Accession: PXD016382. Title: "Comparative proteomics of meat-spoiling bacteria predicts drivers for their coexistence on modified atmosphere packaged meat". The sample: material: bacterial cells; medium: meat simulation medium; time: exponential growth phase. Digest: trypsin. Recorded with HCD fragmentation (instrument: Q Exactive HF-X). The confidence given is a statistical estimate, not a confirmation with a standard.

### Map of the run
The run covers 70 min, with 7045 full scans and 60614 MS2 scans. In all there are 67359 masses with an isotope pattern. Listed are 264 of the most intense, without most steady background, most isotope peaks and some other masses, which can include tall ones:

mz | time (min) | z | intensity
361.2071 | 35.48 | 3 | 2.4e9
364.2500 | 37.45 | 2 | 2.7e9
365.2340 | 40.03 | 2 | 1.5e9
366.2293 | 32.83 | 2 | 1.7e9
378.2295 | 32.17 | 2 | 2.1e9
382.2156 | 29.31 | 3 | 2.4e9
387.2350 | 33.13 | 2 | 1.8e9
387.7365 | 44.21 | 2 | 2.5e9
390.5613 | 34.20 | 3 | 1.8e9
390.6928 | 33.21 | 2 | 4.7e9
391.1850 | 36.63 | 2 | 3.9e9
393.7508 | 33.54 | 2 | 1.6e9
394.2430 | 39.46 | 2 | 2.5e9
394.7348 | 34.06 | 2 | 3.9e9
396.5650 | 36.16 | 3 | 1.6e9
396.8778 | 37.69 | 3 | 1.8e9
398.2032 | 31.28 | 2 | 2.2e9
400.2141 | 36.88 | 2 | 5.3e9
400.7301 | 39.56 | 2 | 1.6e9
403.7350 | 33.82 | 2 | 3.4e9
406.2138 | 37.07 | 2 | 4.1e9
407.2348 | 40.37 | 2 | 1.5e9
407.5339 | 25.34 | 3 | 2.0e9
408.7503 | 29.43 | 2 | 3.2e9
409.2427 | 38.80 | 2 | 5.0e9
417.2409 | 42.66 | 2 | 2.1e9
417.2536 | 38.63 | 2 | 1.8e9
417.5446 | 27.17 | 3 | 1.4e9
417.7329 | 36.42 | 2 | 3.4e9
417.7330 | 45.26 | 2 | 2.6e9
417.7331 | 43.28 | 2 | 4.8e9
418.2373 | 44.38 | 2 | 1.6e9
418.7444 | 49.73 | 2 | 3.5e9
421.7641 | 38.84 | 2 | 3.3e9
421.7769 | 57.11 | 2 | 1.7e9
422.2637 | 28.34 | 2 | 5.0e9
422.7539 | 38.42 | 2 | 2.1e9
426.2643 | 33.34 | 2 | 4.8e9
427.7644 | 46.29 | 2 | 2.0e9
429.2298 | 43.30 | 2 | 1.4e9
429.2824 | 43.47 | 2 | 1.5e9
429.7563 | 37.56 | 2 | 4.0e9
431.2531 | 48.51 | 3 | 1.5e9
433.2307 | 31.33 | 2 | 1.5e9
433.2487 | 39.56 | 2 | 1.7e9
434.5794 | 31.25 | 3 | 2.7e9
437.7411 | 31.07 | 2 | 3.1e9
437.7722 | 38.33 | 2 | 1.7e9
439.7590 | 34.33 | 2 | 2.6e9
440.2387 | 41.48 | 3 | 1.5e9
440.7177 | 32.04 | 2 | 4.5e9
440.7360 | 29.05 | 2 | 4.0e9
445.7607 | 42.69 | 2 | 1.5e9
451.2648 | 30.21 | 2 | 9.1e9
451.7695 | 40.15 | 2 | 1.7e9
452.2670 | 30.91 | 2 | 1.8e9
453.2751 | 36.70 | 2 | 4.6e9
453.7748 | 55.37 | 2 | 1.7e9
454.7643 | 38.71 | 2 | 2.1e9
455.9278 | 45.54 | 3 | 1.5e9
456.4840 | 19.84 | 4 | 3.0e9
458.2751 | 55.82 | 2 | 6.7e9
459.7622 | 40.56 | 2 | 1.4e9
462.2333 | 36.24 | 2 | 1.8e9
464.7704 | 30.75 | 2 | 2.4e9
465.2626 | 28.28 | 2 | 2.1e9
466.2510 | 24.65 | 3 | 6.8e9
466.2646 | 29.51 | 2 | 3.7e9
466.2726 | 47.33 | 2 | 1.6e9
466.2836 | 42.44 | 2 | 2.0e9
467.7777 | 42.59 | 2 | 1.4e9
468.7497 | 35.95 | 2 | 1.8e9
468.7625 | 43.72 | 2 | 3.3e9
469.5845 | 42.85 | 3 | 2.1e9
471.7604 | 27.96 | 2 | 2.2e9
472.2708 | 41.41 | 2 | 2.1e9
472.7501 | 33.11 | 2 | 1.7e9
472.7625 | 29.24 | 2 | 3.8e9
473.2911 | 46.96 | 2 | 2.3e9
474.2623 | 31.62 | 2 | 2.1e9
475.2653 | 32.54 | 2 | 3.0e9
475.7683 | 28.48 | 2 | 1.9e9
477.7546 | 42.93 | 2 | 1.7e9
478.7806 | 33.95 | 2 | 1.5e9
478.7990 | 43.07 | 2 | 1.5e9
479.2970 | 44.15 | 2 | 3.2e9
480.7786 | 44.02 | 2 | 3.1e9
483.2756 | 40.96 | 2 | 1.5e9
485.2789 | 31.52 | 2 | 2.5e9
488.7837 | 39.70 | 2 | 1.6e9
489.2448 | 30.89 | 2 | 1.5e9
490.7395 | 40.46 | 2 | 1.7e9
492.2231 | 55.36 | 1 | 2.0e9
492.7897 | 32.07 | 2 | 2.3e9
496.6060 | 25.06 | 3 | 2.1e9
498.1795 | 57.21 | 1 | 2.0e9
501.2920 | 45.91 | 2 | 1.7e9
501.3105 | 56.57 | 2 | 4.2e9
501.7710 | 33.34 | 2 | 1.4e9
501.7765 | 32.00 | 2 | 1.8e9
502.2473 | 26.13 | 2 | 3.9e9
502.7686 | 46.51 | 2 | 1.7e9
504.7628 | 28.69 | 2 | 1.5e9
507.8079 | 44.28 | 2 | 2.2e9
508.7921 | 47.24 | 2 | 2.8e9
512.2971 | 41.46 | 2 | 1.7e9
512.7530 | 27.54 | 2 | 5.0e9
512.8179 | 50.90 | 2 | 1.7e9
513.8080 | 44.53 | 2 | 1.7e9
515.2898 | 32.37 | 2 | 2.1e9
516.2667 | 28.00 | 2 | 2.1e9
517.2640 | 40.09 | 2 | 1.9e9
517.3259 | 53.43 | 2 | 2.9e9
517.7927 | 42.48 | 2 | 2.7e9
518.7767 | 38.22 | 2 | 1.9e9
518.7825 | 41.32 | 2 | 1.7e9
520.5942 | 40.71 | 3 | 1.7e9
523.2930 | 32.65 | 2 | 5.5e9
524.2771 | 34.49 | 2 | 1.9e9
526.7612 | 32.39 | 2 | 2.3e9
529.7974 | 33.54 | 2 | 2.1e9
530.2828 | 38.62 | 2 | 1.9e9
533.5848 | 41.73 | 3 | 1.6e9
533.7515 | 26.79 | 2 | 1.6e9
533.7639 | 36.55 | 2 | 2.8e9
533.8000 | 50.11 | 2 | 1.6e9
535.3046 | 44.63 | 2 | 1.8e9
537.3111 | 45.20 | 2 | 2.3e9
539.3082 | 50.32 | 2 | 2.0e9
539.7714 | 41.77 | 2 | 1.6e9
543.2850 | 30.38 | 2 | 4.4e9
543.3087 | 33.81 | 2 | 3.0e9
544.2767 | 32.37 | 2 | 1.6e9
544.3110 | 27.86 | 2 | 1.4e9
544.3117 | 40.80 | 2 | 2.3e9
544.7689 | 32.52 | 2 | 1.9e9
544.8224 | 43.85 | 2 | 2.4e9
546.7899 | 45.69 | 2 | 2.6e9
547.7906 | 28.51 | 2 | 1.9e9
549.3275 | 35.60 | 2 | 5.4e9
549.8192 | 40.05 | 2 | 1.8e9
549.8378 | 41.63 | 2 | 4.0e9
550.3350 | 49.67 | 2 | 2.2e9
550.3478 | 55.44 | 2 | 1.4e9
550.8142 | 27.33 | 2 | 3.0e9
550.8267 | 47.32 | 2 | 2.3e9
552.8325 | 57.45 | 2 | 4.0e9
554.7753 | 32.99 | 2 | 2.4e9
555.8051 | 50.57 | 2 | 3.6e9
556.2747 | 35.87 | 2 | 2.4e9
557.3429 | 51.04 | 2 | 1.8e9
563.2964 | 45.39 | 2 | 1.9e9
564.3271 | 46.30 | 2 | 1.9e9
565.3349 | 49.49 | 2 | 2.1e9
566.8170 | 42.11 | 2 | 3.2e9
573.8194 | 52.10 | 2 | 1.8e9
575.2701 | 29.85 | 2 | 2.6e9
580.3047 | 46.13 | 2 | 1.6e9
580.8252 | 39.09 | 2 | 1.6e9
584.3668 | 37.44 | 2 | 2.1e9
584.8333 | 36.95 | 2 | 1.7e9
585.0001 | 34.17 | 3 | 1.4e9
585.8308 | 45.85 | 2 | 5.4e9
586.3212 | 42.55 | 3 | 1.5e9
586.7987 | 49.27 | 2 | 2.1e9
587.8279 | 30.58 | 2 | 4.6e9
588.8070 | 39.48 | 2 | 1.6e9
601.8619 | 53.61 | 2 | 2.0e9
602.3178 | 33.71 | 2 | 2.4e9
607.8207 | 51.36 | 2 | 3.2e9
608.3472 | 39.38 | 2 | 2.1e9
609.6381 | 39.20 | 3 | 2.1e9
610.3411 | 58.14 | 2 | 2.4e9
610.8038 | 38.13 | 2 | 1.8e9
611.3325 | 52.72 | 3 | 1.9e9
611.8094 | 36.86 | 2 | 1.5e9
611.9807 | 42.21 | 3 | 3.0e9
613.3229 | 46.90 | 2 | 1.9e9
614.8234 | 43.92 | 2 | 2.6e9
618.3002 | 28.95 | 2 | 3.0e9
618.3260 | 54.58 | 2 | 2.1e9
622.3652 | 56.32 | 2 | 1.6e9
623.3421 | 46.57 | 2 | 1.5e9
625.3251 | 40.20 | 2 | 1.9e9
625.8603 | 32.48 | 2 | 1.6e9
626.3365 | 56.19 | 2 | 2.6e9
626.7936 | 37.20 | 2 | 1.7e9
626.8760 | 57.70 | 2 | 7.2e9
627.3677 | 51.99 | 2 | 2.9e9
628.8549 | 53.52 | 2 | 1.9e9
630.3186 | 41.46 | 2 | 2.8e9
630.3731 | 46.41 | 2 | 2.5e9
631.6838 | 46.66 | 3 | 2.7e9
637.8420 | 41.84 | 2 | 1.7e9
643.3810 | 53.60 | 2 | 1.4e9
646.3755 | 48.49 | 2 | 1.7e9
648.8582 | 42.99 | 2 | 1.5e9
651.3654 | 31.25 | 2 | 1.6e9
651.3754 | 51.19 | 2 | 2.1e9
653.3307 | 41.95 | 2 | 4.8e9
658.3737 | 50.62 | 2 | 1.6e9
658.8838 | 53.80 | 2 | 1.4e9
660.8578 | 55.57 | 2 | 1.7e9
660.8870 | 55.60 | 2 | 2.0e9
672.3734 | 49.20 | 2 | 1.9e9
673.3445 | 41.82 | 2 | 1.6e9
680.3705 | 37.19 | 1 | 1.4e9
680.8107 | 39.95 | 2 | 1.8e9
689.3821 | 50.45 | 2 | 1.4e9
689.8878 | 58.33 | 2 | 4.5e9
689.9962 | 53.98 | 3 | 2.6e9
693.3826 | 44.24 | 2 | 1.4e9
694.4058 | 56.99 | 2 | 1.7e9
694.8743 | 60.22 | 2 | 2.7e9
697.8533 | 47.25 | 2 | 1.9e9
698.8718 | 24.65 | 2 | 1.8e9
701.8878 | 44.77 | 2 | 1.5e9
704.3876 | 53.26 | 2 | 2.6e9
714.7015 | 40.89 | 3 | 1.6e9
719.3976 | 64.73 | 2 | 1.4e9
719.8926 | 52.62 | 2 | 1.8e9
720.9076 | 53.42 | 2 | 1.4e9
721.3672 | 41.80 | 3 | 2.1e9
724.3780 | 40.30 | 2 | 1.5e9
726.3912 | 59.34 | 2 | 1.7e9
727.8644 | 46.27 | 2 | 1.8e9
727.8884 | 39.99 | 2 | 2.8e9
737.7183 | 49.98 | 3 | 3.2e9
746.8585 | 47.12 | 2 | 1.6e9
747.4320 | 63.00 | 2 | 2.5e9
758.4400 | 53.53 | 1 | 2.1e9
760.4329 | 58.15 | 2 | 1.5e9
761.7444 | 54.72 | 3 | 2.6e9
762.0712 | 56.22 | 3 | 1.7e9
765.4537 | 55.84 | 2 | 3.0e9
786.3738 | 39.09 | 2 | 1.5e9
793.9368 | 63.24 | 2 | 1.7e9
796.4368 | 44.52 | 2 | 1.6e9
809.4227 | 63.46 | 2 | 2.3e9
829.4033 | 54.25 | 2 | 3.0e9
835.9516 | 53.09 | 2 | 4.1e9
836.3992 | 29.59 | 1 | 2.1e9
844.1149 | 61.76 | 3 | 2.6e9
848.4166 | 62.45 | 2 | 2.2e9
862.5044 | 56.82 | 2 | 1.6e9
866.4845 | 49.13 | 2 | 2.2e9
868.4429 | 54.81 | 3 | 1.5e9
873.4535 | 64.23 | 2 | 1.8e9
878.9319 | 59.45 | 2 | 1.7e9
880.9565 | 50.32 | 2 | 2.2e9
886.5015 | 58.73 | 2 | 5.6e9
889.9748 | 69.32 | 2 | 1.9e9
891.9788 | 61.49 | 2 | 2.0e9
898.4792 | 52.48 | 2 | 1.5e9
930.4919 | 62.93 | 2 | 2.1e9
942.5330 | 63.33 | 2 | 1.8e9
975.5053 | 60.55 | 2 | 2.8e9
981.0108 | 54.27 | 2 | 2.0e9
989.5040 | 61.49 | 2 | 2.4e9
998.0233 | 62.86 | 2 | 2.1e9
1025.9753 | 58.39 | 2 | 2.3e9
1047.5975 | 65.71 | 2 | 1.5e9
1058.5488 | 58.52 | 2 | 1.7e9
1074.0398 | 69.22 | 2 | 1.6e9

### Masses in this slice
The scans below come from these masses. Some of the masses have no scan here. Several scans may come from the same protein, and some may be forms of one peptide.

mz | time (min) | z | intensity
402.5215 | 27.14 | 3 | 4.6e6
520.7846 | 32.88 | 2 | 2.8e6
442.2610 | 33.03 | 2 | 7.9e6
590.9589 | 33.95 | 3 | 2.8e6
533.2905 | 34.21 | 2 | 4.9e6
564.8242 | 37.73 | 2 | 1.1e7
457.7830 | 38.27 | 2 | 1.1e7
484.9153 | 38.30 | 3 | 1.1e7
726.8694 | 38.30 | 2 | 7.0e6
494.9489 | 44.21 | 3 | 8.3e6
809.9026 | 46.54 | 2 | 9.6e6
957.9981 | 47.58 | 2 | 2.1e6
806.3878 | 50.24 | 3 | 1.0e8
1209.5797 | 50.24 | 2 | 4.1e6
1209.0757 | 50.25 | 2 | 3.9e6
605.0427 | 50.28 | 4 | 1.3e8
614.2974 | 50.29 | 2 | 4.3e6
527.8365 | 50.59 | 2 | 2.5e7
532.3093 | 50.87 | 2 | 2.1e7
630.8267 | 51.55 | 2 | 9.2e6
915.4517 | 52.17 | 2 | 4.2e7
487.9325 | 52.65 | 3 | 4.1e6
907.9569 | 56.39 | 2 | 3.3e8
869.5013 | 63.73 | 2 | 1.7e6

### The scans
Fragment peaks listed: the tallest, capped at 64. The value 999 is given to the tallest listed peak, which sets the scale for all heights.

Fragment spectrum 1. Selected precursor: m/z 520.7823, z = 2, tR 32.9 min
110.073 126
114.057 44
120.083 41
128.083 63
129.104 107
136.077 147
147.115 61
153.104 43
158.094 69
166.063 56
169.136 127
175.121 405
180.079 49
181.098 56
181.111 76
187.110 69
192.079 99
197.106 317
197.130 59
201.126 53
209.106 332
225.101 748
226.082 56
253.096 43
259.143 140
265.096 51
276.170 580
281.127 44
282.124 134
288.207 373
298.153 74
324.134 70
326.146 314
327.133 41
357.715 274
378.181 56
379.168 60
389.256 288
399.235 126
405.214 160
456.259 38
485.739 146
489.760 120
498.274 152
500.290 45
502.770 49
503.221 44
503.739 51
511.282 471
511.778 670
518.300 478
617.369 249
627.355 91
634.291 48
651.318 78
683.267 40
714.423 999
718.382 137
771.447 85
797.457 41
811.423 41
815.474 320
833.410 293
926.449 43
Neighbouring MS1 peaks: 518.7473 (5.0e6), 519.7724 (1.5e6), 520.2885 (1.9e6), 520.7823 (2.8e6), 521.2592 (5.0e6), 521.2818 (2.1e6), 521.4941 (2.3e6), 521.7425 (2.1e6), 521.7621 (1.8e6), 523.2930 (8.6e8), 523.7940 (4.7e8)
Best hit: [-17.0265]-QNTPVEITR
How sure: 0.90
Protein: DEAD-box ATP-dependent RNA helicase CshA (cshA, A0A9Q3XVN4)
Marked peaks: 714.423 is y6, 511.778 is p-H2O++, 276.170 is y2, 518.300 is y4, 175.121 is y1, 815.474 is y7, 389.256 is y3, 357.715 is y6++, 617.369 is y5, 259.143 is y2-NH3, 399.235 is y7-H2O++, 158.094 is y1-NH3, 634.291 is b6-H2O, 500.290 is y4-H2O, 797.457 is y7-H2O, 327.133 is b3, 456.259 is y8-H2O++

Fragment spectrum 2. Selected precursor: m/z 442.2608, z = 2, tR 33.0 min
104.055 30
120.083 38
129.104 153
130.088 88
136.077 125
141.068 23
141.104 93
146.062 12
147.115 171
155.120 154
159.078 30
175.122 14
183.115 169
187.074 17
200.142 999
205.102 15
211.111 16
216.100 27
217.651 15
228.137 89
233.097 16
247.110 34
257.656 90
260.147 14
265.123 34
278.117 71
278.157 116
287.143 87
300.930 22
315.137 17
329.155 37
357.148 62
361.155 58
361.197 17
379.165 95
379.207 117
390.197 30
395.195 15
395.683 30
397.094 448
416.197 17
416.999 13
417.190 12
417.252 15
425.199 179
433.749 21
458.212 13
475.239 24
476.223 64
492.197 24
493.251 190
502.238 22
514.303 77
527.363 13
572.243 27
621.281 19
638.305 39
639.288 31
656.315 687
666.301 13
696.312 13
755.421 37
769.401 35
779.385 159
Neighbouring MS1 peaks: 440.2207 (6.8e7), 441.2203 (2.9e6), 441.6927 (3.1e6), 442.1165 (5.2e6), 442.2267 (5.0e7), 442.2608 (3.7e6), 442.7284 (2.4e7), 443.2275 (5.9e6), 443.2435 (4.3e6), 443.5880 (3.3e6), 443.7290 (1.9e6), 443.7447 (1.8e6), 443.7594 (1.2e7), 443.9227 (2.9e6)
Best hit: unknown

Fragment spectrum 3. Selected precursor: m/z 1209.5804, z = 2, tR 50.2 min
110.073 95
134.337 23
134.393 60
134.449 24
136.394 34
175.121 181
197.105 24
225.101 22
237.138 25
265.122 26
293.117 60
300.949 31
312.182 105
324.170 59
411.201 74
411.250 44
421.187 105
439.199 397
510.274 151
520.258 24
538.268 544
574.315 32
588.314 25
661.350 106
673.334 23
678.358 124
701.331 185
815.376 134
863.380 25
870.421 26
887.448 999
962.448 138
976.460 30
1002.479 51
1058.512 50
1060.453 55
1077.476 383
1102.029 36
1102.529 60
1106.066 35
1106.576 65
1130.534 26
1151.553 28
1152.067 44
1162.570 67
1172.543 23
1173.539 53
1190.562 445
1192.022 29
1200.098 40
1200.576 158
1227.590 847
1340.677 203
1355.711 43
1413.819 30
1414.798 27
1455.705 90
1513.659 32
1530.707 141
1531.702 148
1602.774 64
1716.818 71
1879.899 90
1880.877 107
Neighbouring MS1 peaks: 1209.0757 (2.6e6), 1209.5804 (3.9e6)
Best hit: DVSHVYNFDIPQDPESYVHR isolated at M+1
How sure: 0.99
Protein: DEAD-box ATP-dependent RNA helicase CshA (cshA, A0A9Q3XVN4)
Marked peaks: 887.448 is y7, 1227.590 is y10, 538.268 is b5, 1190.562 is b10, 439.199 is b4, 1077.476 is b9, 1340.677 is y11, 701.331 is b6, 175.121 is y1, 510.274 is a5, 1531.702 is b13 isotope, 1530.707 is b13, 962.448 is b8, 815.376 is b7, 661.350 is y5, 312.182 is y2, 421.187 is b4-H2O, 110.073 is imm H, 1879.899 is y15, 1455.705 is y12, 411.201 is a4, 1716.818 is y14, 1162.570 is a10, 1602.774 is y13, 1102.529 is y18++ isotope, 324.170 is int VSH, 1060.453 is b9-NH3, 1173.539 is b10-NH3, 1002.479 is y8, 1058.512 is y17++, 411.250 is y3, 1102.029 is y18++, 574.315 is y4, 1151.553 is y19++, 1130.534 is y9, 870.421 is y7-NH3, 237.138 is int HV, 520.258 is b5-H2O, 197.105 is int SH-CO, 1172.543 is b10-H2O, 673.334 is a6, 225.101 is int SH

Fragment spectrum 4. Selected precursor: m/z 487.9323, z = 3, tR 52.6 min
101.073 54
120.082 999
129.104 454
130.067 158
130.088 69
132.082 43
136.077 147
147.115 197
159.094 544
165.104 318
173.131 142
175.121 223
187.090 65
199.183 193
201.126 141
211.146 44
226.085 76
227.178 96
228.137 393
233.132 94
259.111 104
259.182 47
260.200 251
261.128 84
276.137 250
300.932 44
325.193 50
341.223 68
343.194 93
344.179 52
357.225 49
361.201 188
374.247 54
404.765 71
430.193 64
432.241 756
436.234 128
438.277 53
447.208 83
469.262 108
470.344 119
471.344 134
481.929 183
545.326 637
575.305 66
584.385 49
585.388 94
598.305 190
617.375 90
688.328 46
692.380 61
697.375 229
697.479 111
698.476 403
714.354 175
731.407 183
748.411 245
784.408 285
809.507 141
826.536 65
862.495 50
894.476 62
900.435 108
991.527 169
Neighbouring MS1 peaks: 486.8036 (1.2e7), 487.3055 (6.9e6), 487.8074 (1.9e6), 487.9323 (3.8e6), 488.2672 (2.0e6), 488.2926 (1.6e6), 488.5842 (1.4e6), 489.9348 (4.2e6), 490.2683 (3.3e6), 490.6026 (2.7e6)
Best hit: QDVKPYWLAWR
How sure: 0.99
Protein: tRNA(Ile)-lysidine synthase (tilS, A0A9Q3XTJ1)
Marked peaks: 432.241 is y3, 545.326 is y4, 159.094 is imm W, 175.121 is y1, 361.201 is y2, 731.407 is y5, 481.929 is p-H2O+++, 714.354 is b6-NH3, 991.527 is y7, 136.077 is imm Y, 900.435 is b7-NH3, 343.194 is y2-H2O, 447.208 is int PYW, 226.085 is b2-H2O, 575.305 is int KPYW, 894.476 is y6, 101.073 is a1, 344.179 is y2-NH3

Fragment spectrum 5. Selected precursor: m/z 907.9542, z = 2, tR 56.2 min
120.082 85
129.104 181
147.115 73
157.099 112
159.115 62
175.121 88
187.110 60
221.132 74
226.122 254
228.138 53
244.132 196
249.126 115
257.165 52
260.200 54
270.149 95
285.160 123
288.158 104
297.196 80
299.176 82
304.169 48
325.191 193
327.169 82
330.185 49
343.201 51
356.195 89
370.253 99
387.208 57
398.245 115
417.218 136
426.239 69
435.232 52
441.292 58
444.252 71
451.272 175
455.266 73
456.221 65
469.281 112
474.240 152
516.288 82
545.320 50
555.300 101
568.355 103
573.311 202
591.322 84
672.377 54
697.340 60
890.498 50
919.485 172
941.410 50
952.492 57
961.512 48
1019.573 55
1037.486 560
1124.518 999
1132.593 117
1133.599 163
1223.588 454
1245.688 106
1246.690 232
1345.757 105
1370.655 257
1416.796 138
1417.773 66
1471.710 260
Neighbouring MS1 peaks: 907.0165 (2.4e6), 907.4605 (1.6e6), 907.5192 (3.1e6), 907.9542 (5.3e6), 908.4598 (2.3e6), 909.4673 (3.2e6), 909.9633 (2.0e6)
Best hit: GVSVTFVSPNEMDYLR isolated at M+1
How sure: 0.99
Protein: DEAD-box ATP-dependent RNA helicase CshA (cshA, A0A9Q3XVN4)
Marked peaks: 1124.518 is y9, 1037.486 is y8, 1223.588 is y10, 1471.710 is y12, 1370.655 is y11, 226.122 is b3-H2O, 573.311 is b6-H2O, 244.132 is b3, 325.191 is b4-H2O, 129.104 is a2, 451.272 is y3, 249.126 is int TF, 157.099 is b2, 288.158 is int SVT, 270.149 is int SVT-H2O, 175.121 is y1, 120.082 is imm F, 591.322 is b6, 221.132 is int TF-CO, 444.252 is b5, 426.239 is b5-H2O, 159.115 is int VS-CO, 697.340 is y5, 187.110 is int VS, 672.377 is b7-H2O, 435.232 is int SVTF, 343.201 is b4

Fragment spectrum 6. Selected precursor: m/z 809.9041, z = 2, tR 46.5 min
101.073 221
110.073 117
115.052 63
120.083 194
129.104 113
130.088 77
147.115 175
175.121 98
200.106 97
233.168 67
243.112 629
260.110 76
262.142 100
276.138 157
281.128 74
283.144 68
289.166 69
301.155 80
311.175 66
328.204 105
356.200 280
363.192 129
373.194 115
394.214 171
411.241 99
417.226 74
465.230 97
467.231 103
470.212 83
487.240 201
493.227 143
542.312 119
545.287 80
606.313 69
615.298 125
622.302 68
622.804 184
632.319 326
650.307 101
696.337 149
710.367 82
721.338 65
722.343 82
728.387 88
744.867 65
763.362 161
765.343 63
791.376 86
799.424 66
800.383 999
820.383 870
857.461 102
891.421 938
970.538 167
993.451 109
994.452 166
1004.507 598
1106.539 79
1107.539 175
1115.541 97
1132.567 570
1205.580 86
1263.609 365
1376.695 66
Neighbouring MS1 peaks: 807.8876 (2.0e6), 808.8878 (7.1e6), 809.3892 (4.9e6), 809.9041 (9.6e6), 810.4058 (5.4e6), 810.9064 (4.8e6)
Best hit: GGQLMQLAGMSQQNR
How sure: 0.99
Protein: tRNA(Ile)-lysidine synthase (tilS, A0A9Q3XTJ1)
Marked peaks: 891.421 is y8, 820.383 is y7, 243.112 is b3, 1004.507 is y9, 1132.567 is y10, 1263.609 is y11, 632.319 is y5, 356.200 is b4, 101.073 is imm Q, 487.240 is b5, 763.362 is y6, 615.298 is b6, 373.194 is int QLM, 328.204 is a4, 175.121 is y1, 1115.541 is y10-NH3, 728.387 is b7, 470.212 is b5-NH3, 545.287 is y4, 260.110 is int MQ, 417.226 is y3, 289.166 is y2, 799.424 is b8, 1376.695 is y12, 115.052 is b2
Probable second peptide in the scan: EPFHLDIDASETDK, 2+, precursor 808.89. Ions: 147.115 is y1, 262.142 is y2, 363.192 is y3, 650.307 is y6, 993.451 is y9, 1106.539 is y10

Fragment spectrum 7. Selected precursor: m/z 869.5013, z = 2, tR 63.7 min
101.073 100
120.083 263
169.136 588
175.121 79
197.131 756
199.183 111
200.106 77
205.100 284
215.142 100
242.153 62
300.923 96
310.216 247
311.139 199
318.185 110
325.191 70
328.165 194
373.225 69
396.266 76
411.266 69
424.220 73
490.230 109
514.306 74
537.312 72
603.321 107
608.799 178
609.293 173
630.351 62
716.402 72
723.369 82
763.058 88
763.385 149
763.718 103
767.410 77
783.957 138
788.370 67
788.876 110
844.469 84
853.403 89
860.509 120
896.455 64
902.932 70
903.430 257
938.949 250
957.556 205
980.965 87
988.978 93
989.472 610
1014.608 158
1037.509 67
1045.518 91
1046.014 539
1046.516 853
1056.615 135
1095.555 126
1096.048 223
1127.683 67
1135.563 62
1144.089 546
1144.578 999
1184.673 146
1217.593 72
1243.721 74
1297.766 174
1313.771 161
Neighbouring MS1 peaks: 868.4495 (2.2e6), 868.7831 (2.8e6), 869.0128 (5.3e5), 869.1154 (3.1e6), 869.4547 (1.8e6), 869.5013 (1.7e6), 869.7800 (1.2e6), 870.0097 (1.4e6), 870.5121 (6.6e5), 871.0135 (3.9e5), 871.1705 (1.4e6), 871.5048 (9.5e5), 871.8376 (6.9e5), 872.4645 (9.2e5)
Best hit: QAQILQVIQLLNNDK
How sure: 0.90
Protein: tRNA(Ile)-lysidine synthase (tilS, A0A9Q3XTJ1)
Marked peaks: 957.556 is y8, 311.139 is b3-NH3, 328.165 is b3, 1297.766 is y11, 1184.673 is y10, 1056.615 is y9, 860.509 is p-H2O++, 490.230 is y4, 603.321 is y5, 101.073 is a1, 844.469 is y7, 200.106 is b2, 424.220 is b4-NH3, 716.402 is y6, 537.312 is b5-NH3

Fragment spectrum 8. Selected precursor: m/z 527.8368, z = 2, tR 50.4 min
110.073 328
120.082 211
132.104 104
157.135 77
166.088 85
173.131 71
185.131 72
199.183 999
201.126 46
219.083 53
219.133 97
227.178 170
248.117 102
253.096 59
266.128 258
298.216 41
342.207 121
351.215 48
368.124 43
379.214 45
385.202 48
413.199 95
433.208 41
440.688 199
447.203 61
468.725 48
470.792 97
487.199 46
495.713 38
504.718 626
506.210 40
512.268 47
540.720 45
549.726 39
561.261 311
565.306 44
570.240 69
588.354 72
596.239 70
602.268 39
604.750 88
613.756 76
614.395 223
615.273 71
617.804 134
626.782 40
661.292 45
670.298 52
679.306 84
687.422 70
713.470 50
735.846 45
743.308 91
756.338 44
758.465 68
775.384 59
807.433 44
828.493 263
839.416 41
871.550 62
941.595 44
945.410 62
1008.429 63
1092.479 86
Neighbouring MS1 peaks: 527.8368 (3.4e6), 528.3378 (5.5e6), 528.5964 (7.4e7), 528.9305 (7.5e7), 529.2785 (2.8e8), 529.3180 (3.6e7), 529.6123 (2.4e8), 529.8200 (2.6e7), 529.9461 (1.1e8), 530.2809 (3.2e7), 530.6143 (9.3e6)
Best hit: IIDVPASLVK
How sure: 0.85
Alternatives: something unlisted, 0.15
Protein: Anaerobic ribonucleoside-triphosphate reductase-activating protein (C122C_1350, A0ABP2BAG9)
Marked peaks: 199.183 is a2, 828.493 is y8, 614.395 is y6, 227.178 is b2, 342.207 is b3

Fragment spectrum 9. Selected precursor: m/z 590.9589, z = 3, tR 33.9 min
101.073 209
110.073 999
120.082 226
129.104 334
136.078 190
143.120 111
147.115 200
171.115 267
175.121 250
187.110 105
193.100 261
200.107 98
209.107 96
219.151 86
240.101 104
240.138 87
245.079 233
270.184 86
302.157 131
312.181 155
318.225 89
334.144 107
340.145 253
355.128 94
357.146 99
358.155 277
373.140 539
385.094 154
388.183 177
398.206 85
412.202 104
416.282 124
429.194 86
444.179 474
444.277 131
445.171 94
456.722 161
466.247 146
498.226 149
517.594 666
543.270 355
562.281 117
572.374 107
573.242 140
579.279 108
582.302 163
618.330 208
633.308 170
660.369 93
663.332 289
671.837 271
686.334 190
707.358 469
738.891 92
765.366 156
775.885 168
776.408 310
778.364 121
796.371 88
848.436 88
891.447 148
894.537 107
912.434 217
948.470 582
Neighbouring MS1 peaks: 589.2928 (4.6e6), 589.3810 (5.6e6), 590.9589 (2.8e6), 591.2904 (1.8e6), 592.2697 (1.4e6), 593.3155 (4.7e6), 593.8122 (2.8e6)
Best hit: GYHASGLHGDLTQQMR
How sure: 0.99
Protein: DEAD-box ATP-dependent RNA helicase CshA (cshA, A0A9Q3XVN4)
Marked peaks: 110.073 is imm H, 517.594 is y14+++, 948.470 is y8, 707.358 is y13++, 543.270 is y9++, 663.332 is y5, 358.155 is b3, 671.837 is y12++, 193.100 is a2, 340.145 is b3-H2O, 175.121 is y1, 101.073 is imm Q, 136.078 is imm Y, 686.334 is b7, 775.885 is y14++, 498.226 is b10++, 891.447 is y7, 573.242 is b6, 562.281 is y4, 412.202 is b8++, 209.107 is int HA, 429.194 is b4
Probable second peptide in the scan: VAVFM[+15.9949]GQTGAGK, 2+, precursor 591.31. Ions: 147.115 is y1, 171.115 is b2, 270.184 is b3, 618.330 is y7, 765.366 is y8, 912.434 is y9

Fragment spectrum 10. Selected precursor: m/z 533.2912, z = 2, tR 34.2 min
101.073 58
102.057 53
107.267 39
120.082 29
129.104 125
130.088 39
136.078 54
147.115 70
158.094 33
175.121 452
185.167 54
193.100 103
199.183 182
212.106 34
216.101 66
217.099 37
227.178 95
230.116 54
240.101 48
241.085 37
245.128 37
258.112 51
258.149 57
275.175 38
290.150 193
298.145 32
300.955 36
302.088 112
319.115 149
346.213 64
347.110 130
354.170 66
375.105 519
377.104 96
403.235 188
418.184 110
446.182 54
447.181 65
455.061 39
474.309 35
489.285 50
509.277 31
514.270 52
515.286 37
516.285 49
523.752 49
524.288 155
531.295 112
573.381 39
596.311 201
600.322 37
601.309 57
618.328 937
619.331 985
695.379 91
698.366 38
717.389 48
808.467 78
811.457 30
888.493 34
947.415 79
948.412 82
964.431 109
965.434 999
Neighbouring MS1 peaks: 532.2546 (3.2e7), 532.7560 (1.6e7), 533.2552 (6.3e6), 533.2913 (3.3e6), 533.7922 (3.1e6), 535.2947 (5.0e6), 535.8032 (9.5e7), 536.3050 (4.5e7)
Best hit: QELVSYAQK
How sure: 0.90
Protein: tRNA(Ile)-lysidine synthase (tilS, A0A9Q3XTJ1)
Marked peaks: 596.311 is y5, 290.150 is y5-NH3++, 524.288 is p-H2O++, 129.104 is y1-H2O, 695.379 is y6, 808.467 is y7, 147.115 is y1, 354.170 is b3-NH3, 346.213 is y3, 101.073 is a1, 258.149 is y2-NH3, 136.078 is imm Y, 230.116 is a2, 102.057 is imm E, 258.112 is b2, 240.101 is b2-H2O, 130.088 is y1-NH3, 275.175 is y2, 241.085 is b2-NH3, 509.277 is y4

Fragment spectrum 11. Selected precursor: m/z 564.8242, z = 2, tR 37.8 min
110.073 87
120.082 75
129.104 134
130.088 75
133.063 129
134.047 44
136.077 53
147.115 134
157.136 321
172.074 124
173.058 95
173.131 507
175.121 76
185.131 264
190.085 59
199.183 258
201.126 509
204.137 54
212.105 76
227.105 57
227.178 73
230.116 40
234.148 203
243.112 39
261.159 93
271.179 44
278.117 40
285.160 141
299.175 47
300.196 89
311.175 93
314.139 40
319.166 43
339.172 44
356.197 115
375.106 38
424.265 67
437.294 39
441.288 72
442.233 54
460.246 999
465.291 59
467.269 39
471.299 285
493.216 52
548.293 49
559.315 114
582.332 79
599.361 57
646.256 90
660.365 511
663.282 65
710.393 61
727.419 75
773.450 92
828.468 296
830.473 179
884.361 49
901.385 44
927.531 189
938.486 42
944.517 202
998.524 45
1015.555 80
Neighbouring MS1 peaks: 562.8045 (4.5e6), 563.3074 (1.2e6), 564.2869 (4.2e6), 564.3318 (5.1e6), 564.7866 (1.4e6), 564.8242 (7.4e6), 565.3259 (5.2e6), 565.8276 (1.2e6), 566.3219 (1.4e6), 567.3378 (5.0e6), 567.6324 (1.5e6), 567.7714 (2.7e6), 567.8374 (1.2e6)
Best hit: LANGITVPESK
How sure: 0.99
Protein: Anaerobic ribonucleoside-triphosphate reductase-activating protein (C122C_1350, A0ABP2BAG9)
Marked peaks: 460.246 is y4, 660.365 is y6, 201.126 is int TV, 173.131 is int TV-CO, 157.136 is a2, 185.131 is b2, 234.148 is y2, 944.517 is y9, 830.473 is y8, 285.160 is int NGI, 129.104 is y1-H2O, 147.115 is y1, 172.074 is int NG, 356.197 is b4, 559.315 is y5, 773.450 is y7, 1015.555 is y10, 130.088 is y1-NH3, 227.105 is int PE, 442.233 is y4-H2O, 299.175 is b3, 998.524 is y10-NH3, 339.172 is b4-NH3, 271.179 is a3, 314.139 is int PES, 243.112 is int ANG

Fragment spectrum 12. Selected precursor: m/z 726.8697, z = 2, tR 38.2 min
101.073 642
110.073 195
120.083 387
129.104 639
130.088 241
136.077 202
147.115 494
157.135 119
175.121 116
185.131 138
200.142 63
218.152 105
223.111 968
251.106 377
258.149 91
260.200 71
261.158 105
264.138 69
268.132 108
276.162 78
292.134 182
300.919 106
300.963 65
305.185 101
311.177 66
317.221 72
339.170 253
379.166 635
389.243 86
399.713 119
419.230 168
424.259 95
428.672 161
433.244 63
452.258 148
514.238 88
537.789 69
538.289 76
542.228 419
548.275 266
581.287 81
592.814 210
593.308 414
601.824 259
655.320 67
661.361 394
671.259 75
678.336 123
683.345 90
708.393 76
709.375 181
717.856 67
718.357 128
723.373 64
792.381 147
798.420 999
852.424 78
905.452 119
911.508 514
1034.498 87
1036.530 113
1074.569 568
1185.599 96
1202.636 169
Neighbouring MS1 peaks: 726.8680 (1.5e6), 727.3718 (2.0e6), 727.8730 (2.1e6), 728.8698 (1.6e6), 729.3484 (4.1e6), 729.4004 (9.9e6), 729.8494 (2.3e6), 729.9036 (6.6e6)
Best hit: SYQYIHLENSAK
How sure: 0.99
Protein: tRNA(Ile)-lysidine synthase (tilS, A0A9Q3XTJ1)
Marked peaks: 798.420 is y7, 223.111 is a2, 101.073 is imm Q, 129.104 is y1-H2O, 379.166 is b3, 1074.569 is y9, 911.508 is y8, 147.115 is y1, 542.228 is b4, 593.308 is y10-NH3++, 661.361 is y6, 251.106 is b2, 548.275 is y5, 601.824 is y10++, 130.088 is y1-NH3, 592.814 is y10-H2O++, 136.077 is imm Y, 110.073 is imm H, 292.134 is int YQ, 1202.636 is y10, 419.230 is y4, 792.381 is b6, 718.357 is p-NH3++, 399.713 is y7++, 905.452 is b7, 218.152 is y2, 305.185 is y3, 1185.599 is y10-NH3, 683.345 is y11++, 514.238 is a4, 1034.498 is b8, 538.289 is y9++ isotope, 264.138 is int YQ-CO, 537.789 is y9++, 655.320 is b5, 717.856 is p-H2O++, 200.142 is y2-H2O

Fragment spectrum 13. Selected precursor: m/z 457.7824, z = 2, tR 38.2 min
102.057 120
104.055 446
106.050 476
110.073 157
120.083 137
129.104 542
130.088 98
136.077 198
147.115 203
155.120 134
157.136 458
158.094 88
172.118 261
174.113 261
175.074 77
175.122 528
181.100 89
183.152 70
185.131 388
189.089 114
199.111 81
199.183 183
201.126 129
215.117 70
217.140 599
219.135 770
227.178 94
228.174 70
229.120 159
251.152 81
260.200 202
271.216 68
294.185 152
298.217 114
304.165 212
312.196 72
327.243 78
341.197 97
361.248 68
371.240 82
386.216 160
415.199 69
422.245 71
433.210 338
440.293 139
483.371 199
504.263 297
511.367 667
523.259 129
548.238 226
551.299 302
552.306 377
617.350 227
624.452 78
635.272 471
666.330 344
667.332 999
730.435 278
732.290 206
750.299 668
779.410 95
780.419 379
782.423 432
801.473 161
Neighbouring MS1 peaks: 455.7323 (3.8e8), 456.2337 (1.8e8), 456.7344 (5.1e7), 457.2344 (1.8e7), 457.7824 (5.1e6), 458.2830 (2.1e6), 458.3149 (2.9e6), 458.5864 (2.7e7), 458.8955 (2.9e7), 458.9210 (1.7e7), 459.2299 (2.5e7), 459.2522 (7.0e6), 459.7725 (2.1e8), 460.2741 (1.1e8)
Best hit: LALIYGHK
How sure: 0.99
Protein: tRNA(Ile)-lysidine synthase (tilS, A0A9Q3XTJ1)
Marked peaks: 129.104 is y1-H2O, 157.136 is a2, 185.131 is b2, 504.263 is y4, 730.435 is y6, 617.350 is y5, 147.115 is y1, 136.077 is imm Y, 801.473 is y7, 110.073 is imm H, 298.217 is b3, 130.088 is y1-NH3, 341.197 is y3
Probable second peptide in the scan: KVVLAIDSDEER, 3+, precursor 458.59. Ions: 175.122 is y1, 228.174 is b2, 304.165 is y2, 327.243 is b3, 433.210 is y3, 511.367 is b5, 548.238 is y4, 624.452 is b6, 635.272 is y5, 750.299 is y6

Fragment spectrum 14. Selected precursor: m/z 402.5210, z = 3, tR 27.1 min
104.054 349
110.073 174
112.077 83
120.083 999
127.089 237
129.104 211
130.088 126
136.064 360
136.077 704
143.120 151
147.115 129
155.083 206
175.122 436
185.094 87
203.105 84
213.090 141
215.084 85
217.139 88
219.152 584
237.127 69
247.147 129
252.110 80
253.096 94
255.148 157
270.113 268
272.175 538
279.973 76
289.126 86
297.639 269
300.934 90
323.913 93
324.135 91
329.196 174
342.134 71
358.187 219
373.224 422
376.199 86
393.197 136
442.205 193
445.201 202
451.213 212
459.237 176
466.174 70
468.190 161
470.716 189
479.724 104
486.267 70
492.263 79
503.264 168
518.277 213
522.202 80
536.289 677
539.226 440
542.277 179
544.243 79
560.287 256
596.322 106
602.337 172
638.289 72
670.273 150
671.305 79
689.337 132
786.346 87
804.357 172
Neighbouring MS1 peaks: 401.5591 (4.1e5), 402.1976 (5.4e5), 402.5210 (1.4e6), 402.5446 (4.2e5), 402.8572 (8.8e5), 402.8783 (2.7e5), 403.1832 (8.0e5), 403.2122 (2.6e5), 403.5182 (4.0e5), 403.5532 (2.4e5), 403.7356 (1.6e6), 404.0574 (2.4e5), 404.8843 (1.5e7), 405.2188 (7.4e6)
Best hit: TNHDAMYTPR
How sure: 0.99
Protein: tRNA(Ile)-lysidine synthase (tilS, A0A9Q3XTJ1)
Marked peaks: 136.077 is imm Y, 536.289 is y4, 272.175 is y2, 539.226 is b5, 175.122 is y1, 373.224 is y3, 104.054 is imm M, 270.113 is b5++, 518.277 is y4-H2O, 110.073 is imm H, 468.190 is b4, 255.148 is y2-NH3, 670.273 is b6, 324.135 is int HDA, 522.202 is b5-NH3, 544.243 is y9-NH3++

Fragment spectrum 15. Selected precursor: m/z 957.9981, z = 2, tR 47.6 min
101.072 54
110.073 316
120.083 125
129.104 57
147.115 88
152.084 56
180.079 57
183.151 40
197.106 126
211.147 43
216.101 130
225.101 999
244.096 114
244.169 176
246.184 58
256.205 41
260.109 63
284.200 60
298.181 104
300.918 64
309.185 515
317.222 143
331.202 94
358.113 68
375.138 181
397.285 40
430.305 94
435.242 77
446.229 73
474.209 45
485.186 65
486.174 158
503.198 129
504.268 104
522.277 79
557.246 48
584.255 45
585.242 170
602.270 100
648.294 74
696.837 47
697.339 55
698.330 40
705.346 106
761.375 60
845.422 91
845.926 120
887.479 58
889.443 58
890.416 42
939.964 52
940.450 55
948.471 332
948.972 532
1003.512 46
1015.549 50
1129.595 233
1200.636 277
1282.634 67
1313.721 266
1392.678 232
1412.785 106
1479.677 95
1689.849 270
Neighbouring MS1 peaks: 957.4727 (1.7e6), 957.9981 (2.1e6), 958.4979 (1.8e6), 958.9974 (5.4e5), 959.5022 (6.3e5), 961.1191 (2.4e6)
Best hit: QDMQVLANQNDEVIAVK
How sure: 0.99
Protein: tRNA(Ile)-lysidine synthase (tilS, A0A9Q3XTJ1)
Marked peaks: 1200.636 is y11, 1313.721 is y12, 1129.595 is y10, 375.138 is b3, 585.242 is b5-NH3, 486.174 is b4-NH3, 317.222 is y3, 216.101 is a2, 503.198 is b4, 244.096 is b2, 1412.785 is y13, 602.270 is b5, 430.305 is y4, 147.115 is y1, 435.242 is y8-H2O++, 358.113 is b3-NH3, 485.186 is b4-H2O, 284.200 is int VLA, 246.184 is y2, 129.104 is y1-H2O, 697.339 is b6-H2O, 101.072 is a1, 1015.549 is y9, 584.255 is b5-H2O, 474.209 is int DMQV, 698.330 is b6-NH3

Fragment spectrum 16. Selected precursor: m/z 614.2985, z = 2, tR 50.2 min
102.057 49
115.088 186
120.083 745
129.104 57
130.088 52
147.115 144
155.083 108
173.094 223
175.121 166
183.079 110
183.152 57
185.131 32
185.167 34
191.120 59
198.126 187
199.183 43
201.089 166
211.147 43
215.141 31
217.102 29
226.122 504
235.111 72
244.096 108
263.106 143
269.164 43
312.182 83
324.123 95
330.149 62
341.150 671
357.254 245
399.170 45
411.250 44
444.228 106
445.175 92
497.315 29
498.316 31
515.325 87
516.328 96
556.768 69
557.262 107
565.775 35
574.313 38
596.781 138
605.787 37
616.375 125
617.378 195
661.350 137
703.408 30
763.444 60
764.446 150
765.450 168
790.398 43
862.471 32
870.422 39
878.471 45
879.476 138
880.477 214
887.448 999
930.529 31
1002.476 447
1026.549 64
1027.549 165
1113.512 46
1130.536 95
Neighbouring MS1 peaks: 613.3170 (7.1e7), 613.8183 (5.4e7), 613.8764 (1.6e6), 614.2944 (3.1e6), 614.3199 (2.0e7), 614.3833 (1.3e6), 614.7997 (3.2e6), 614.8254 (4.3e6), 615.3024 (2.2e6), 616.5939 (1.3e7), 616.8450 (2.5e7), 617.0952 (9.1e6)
Best hit: PQDPESYVHR
How sure: 0.99
Protein: DEAD-box ATP-dependent RNA helicase CshA (cshA, A0A9Q3XVN4)
Marked peaks: 887.448 is y7, 341.150 is b3, 226.122 is b2, 1002.476 is y8, 198.126 is a2, 175.121 is y1, 661.350 is y5, 244.096 is int QD, 557.262 is y9-NH3++, 444.228 is y7++, 324.123 is b3-NH3, 1130.536 is y9, 312.182 is y2, 556.768 is y9-H2O++, 102.057 is imm E, 1113.512 is y9-NH3, 411.250 is y3, 790.398 is y6, 870.422 is y7-NH3, 574.313 is y4, 605.787 is p-NH3++, 565.775 is y9++

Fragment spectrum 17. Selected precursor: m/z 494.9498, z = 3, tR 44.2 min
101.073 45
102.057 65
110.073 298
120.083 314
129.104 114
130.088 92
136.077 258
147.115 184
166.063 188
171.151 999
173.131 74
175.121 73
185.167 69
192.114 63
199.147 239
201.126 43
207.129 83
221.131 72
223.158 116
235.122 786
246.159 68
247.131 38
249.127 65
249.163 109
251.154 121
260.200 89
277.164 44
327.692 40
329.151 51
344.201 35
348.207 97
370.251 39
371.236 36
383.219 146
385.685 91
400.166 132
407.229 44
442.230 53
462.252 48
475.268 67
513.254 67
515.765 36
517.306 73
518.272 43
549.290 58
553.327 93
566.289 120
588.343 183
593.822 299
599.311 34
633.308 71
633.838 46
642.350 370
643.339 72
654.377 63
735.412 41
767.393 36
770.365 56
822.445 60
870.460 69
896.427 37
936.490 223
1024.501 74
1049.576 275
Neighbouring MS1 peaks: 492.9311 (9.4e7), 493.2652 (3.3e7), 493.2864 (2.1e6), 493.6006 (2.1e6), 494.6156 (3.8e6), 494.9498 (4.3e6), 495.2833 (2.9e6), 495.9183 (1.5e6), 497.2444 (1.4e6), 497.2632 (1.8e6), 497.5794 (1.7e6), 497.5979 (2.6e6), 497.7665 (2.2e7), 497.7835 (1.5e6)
Best hit: VVPHINSFAEQIK isolated at M+1
How sure: 0.99
Protein: tRNA(Ile)-lysidine synthase (tilS, A0A9Q3XTJ1)
Marked peaks: 171.151 is a2, 235.122 is int PH, 642.350 is y11++, 120.083 is imm F, 593.822 is y10++, 110.073 is imm H, 1049.576 is y9, 199.147 is b2, 936.490 is y8, 147.115 is y1, 588.343 is y5, 251.154 is int HI, 223.158 is int HI-CO, 129.104 is y1-H2O, 348.207 is int PHI, 130.088 is y1-NH3, 260.200 is y2, 207.129 is int PH-CO, 517.306 is y4, 102.057 is imm E, 822.445 is y7, 329.151 is int AEQ, 462.252 is int PHIN, 633.838 is y11-NH3++, 101.073 is imm Q, 735.412 is y6, 370.251 is y3-H2O, 371.236 is y3-NH3

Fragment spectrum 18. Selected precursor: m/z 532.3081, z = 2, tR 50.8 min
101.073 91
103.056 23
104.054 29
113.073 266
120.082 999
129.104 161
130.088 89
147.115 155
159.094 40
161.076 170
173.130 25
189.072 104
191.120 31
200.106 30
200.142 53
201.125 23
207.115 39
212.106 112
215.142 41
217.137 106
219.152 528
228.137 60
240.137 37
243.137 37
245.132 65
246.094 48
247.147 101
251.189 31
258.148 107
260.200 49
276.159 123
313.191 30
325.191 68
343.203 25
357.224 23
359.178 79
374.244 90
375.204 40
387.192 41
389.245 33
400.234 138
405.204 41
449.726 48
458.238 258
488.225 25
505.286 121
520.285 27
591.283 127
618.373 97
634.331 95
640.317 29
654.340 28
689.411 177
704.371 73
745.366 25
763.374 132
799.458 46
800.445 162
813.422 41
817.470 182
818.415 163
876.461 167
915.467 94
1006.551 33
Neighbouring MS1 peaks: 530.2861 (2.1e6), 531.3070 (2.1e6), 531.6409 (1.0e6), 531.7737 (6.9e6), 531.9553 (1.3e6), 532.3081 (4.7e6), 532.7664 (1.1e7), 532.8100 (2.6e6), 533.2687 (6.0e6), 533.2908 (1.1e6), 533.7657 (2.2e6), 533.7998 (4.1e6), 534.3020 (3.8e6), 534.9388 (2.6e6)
Best hit: FVQALMNLK
How sure: 0.99
Protein: Anaerobic ribonucleoside-triphosphate reductase-activating protein (C122C_1350, A0ABP2BAG9)
Marked peaks: 120.082 is imm F, 219.152 is a2, 817.470 is y7, 689.411 is y6, 800.445 is y7-NH3, 129.104 is y1-H2O, 147.115 is y1, 505.286 is y4, 247.147 is b2, 618.373 is y5, 101.073 is imm Q, 374.244 is y3, 130.088 is y1-NH3, 228.137 is int VQ, 200.142 is int VQ-CO, 260.200 is y2, 246.094 is int MN, 375.204 is b3, 313.191 is int QAL, 200.106 is int QA, 104.054 is imm M
Probable second peptide in the scan: FPNIWEEK, 2+, precursor 531.77. Ions: 245.132 is b2, 276.159 is y2, 359.178 is b3, 405.204 is y3, 591.283 is y4, 704.371 is y5, 818.415 is y6, 915.467 is y7

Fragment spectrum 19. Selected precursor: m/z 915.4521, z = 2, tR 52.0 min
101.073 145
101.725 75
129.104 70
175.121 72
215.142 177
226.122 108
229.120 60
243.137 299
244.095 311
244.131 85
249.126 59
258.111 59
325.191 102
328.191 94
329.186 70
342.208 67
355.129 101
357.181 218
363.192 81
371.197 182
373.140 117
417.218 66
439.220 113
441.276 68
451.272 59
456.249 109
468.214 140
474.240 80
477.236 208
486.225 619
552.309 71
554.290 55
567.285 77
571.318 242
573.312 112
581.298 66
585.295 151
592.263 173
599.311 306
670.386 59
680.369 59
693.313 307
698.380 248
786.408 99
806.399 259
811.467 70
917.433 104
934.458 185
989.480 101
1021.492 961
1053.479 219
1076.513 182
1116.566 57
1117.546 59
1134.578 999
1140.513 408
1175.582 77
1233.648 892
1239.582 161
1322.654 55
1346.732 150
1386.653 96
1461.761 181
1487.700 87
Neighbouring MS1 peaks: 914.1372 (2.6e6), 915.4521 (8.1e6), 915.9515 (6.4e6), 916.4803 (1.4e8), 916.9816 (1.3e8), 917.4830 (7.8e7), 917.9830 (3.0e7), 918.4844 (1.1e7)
Best hit: GVSVTFVSPNEM[+15.9949]DYLR
How sure: 0.90
Protein: DEAD-box ATP-dependent RNA helicase CshA (cshA, A0A9Q3XVN4)
Marked peaks: 1140.513 is y9, 1053.479 is y8, 1076.513 is y9-CH4SO, 1239.582 is y10, 573.312 is b6-H2O, 226.122 is b3-H2O, 325.191 is b4-H2O, 989.480 is y8-CH4SO, 1386.653 is y11, 1487.700 is y12, 244.131 is b3, 1175.582 is y10-CH4SO, 175.121 is y1, 129.104 is a2, 451.272 is y3, 1322.654 is y11-CH4SO

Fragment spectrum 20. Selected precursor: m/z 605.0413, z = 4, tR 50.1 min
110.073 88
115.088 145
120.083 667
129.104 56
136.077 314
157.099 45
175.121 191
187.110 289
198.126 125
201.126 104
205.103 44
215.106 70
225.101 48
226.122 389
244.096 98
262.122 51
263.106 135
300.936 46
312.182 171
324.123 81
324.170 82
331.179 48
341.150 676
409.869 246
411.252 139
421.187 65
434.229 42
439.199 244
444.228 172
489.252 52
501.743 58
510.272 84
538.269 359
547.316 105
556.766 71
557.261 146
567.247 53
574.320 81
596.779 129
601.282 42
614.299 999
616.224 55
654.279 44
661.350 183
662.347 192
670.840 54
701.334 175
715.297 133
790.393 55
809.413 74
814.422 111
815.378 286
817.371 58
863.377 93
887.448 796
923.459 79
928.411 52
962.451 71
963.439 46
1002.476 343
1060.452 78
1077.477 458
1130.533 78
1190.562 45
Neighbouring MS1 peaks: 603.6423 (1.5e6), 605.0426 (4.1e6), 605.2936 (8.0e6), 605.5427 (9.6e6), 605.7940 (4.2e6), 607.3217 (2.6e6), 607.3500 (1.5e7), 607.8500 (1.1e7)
Compared with scan 16, the neutral mass is about 1189.55 Da heavier. The two peak together, so the shorter may have broken off the longer in the ion source. Shared peaks include scan 16's y3, y4, y5, y6, y7, y7++, y8 and y9.
Best hit: DVSHVYNFDIPQDPESYVHR
How sure: 0.99
Protein: DEAD-box ATP-dependent RNA helicase CshA (cshA, A0A9Q3XVN4)
Marked peaks: 614.299 is y10++, 887.448 is y7, 341.150 is int PQD, 120.083 is imm F, 1077.477 is b9, 226.122 is int PQ, 538.269 is b5, 1002.476 is y8, 136.077 is imm Y, 187.110 is a2, 815.378 is b7, 409.869 is y10+++, 439.199 is b4, 175.121 is y1, 661.350 is y5, 701.334 is b6, 444.228 is y7++, 312.182 is y2, 557.261 is y9-NH3++, 411.252 is y3, 263.106 is int FD, 198.126 is int PQ-CO, 244.096 is int QD, 110.073 is imm H, 510.272 is a5, 324.170 is int VSH, 574.320 is y4, 1130.533 is y9, 1060.452 is b9-NH3, 556.766 is y9-H2O++, 962.451 is b8, 215.106 is b2, 421.187 is b4-H2O, 501.743 is y8++, 790.393 is y6, 670.840 is y11++, 567.247 is int PQDPE, 262.122 is int NF, 225.101 is int SH, 331.179 is y5++, 1190.562 is b10, 654.279 is int PQDPES

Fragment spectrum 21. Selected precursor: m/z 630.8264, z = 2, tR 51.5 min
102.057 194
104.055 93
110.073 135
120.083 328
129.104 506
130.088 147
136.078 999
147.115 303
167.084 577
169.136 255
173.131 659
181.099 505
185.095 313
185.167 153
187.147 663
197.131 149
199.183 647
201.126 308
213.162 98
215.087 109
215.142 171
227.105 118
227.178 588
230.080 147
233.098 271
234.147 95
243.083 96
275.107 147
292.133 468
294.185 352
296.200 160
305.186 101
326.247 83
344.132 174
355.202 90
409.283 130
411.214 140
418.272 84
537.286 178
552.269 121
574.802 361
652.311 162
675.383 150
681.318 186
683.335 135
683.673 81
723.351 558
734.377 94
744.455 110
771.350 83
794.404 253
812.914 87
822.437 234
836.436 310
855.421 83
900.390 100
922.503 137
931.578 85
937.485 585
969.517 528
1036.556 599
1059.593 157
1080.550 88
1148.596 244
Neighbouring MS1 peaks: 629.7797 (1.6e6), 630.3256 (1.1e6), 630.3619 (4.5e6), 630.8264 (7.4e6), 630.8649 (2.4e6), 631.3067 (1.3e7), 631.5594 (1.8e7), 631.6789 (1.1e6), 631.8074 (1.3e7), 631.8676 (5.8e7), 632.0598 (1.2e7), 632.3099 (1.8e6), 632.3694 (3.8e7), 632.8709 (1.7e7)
Best hit: YQFFEQLASK
How sure: 0.99
Protein: tRNA(Ile)-lysidine synthase (tilS, A0A9Q3XTJ1)
Marked peaks: 136.078 is imm Y, 969.517 is y8, 129.104 is y1-H2O, 292.133 is b2, 120.083 is imm F, 147.115 is y1, 102.057 is imm E, 130.088 is y1-NH3, 275.107 is b2-NH3, 305.186 is y3, 234.147 is y2, 1080.550 is y9-NH3, 418.272 is y4
Probable second peptide in the scan: EMTLNDGHTFVEPEKIEEEFK, 4+, precursor 631.31. Ions: 294.185 is y2, 681.318 is y5, 794.404 is y6, 922.503 is y7, 1148.596 is y9

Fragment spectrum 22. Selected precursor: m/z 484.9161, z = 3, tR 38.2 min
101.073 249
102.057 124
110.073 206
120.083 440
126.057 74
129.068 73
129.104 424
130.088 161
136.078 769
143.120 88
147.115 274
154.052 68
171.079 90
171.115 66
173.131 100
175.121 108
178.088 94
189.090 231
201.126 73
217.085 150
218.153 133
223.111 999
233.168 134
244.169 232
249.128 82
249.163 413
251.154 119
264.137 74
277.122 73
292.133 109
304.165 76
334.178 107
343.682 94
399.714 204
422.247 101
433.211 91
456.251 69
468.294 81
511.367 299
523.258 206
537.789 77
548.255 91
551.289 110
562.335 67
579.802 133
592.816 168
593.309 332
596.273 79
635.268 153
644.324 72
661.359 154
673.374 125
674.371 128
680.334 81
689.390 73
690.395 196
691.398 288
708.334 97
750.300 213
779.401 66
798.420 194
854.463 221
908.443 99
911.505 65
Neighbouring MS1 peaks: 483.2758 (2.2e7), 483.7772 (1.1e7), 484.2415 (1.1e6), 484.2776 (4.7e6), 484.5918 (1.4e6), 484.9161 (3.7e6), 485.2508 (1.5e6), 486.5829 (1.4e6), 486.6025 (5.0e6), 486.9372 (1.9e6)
The same neutral mass as scan 12, in a different charge state and at about the same time. Recurring here: scan 12's y1, y2, y6, y7, y7++, y8 and y9++.
Best hit: SYQYIHLENSAK
How sure: 0.99
Protein: tRNA(Ile)-lysidine synthase (tilS, A0A9Q3XTJ1)
Marked peaks: 223.111 is a2, 136.078 is imm Y, 129.104 is y1-H2O, 593.309 is y10-NH3++, 147.115 is y1, 101.073 is imm Q, 110.073 is imm H, 399.714 is y7++, 798.420 is y7, 592.816 is y10-H2O++, 130.088 is y1-NH3, 661.359 is y6, 218.153 is y2, 102.057 is imm E, 537.789 is y9++, 201.126 is y2-NH3, 911.505 is y8

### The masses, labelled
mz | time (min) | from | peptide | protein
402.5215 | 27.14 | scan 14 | TNHDAMYTPR | tilS
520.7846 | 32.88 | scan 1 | [-17.0265]-QNTPVEITR | cshA
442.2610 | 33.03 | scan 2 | not assigned | -
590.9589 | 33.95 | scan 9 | GYHASGLHGDLTQQMR | cshA
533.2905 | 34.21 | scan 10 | QELVSYAQK | tilS
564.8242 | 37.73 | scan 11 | LANGITVPESK | Anaerobic ribonucleoside-triphosphate reductase-activating protein (A0ABP2BAG9)
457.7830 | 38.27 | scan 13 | LALIYGHK | tilS
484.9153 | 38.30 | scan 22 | SYQYIHLENSAK | tilS
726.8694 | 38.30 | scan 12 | SYQYIHLENSAK | tilS
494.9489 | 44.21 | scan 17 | VVPHINSFAEQIK isolated at M+1 | tilS
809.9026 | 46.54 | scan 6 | GGQLMQLAGMSQQNR | tilS
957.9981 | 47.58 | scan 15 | QDMQVLANQNDEVIAVK | tilS
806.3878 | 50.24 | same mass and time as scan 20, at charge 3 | DVSHVYNFDIPQDPESYVHR | cshA
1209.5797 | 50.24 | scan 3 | DVSHVYNFDIPQDPESYVHR isolated at M+1 | cshA
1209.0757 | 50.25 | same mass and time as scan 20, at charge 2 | DVSHVYNFDIPQDPESYVHR | cshA
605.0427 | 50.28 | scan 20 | DVSHVYNFDIPQDPESYVHR | cshA
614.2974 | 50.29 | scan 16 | PQDPESYVHR | cshA
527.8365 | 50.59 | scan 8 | IIDVPASLVK | Anaerobic ribonucleoside-triphosphate reductase-activating protein (A0ABP2BAG9)
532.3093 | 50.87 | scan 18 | FVQALMNLK | Anaerobic ribonucleoside-triphosphate reductase-activating protein (A0ABP2BAG9)
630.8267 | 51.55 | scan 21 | YQFFEQLASK | tilS
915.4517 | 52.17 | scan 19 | GVSVTFVSPNEM[+15.9949]DYLR | cshA
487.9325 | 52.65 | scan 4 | QDVKPYWLAWR | tilS
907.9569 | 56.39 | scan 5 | GVSVTFVSPNEMDYLR isolated at M+1 | cshA
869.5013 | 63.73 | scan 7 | QAQILQVIQLLNNDK | tilS

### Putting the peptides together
- Scans 1, 3, 5, 9, 16, 19 and 20: 5 peptides of DEAD-box ATP-dependent RNA helicase CshA (cshA, A0A9Q3XVN4). These scans cover residues 263-278, 307-326, 337-352 and 427-435 of its 538 residues.
- Scans 4, 6, 7, 10, 12, 13, 14, 15, 17, 21 and 22: 10 peptides of tRNA(Ile)-lysidine synthase (tilS, A0A9Q3XTJ1). These scans cover residues 97-106, 132-146, 158-166, 176-185, 203-215, 262-276, 293-304, 366-373, 390-406 and 421-431 of its 435 residues.
- Scans 8, 11 and 18: 3 peptides of Anaerobic ribonucleoside-triphosphate reductase-activating protein (C122C_1350, A0ABP2BAG9). These scans cover residues 5-15, 155-163 and 174-183 of its 195 residues.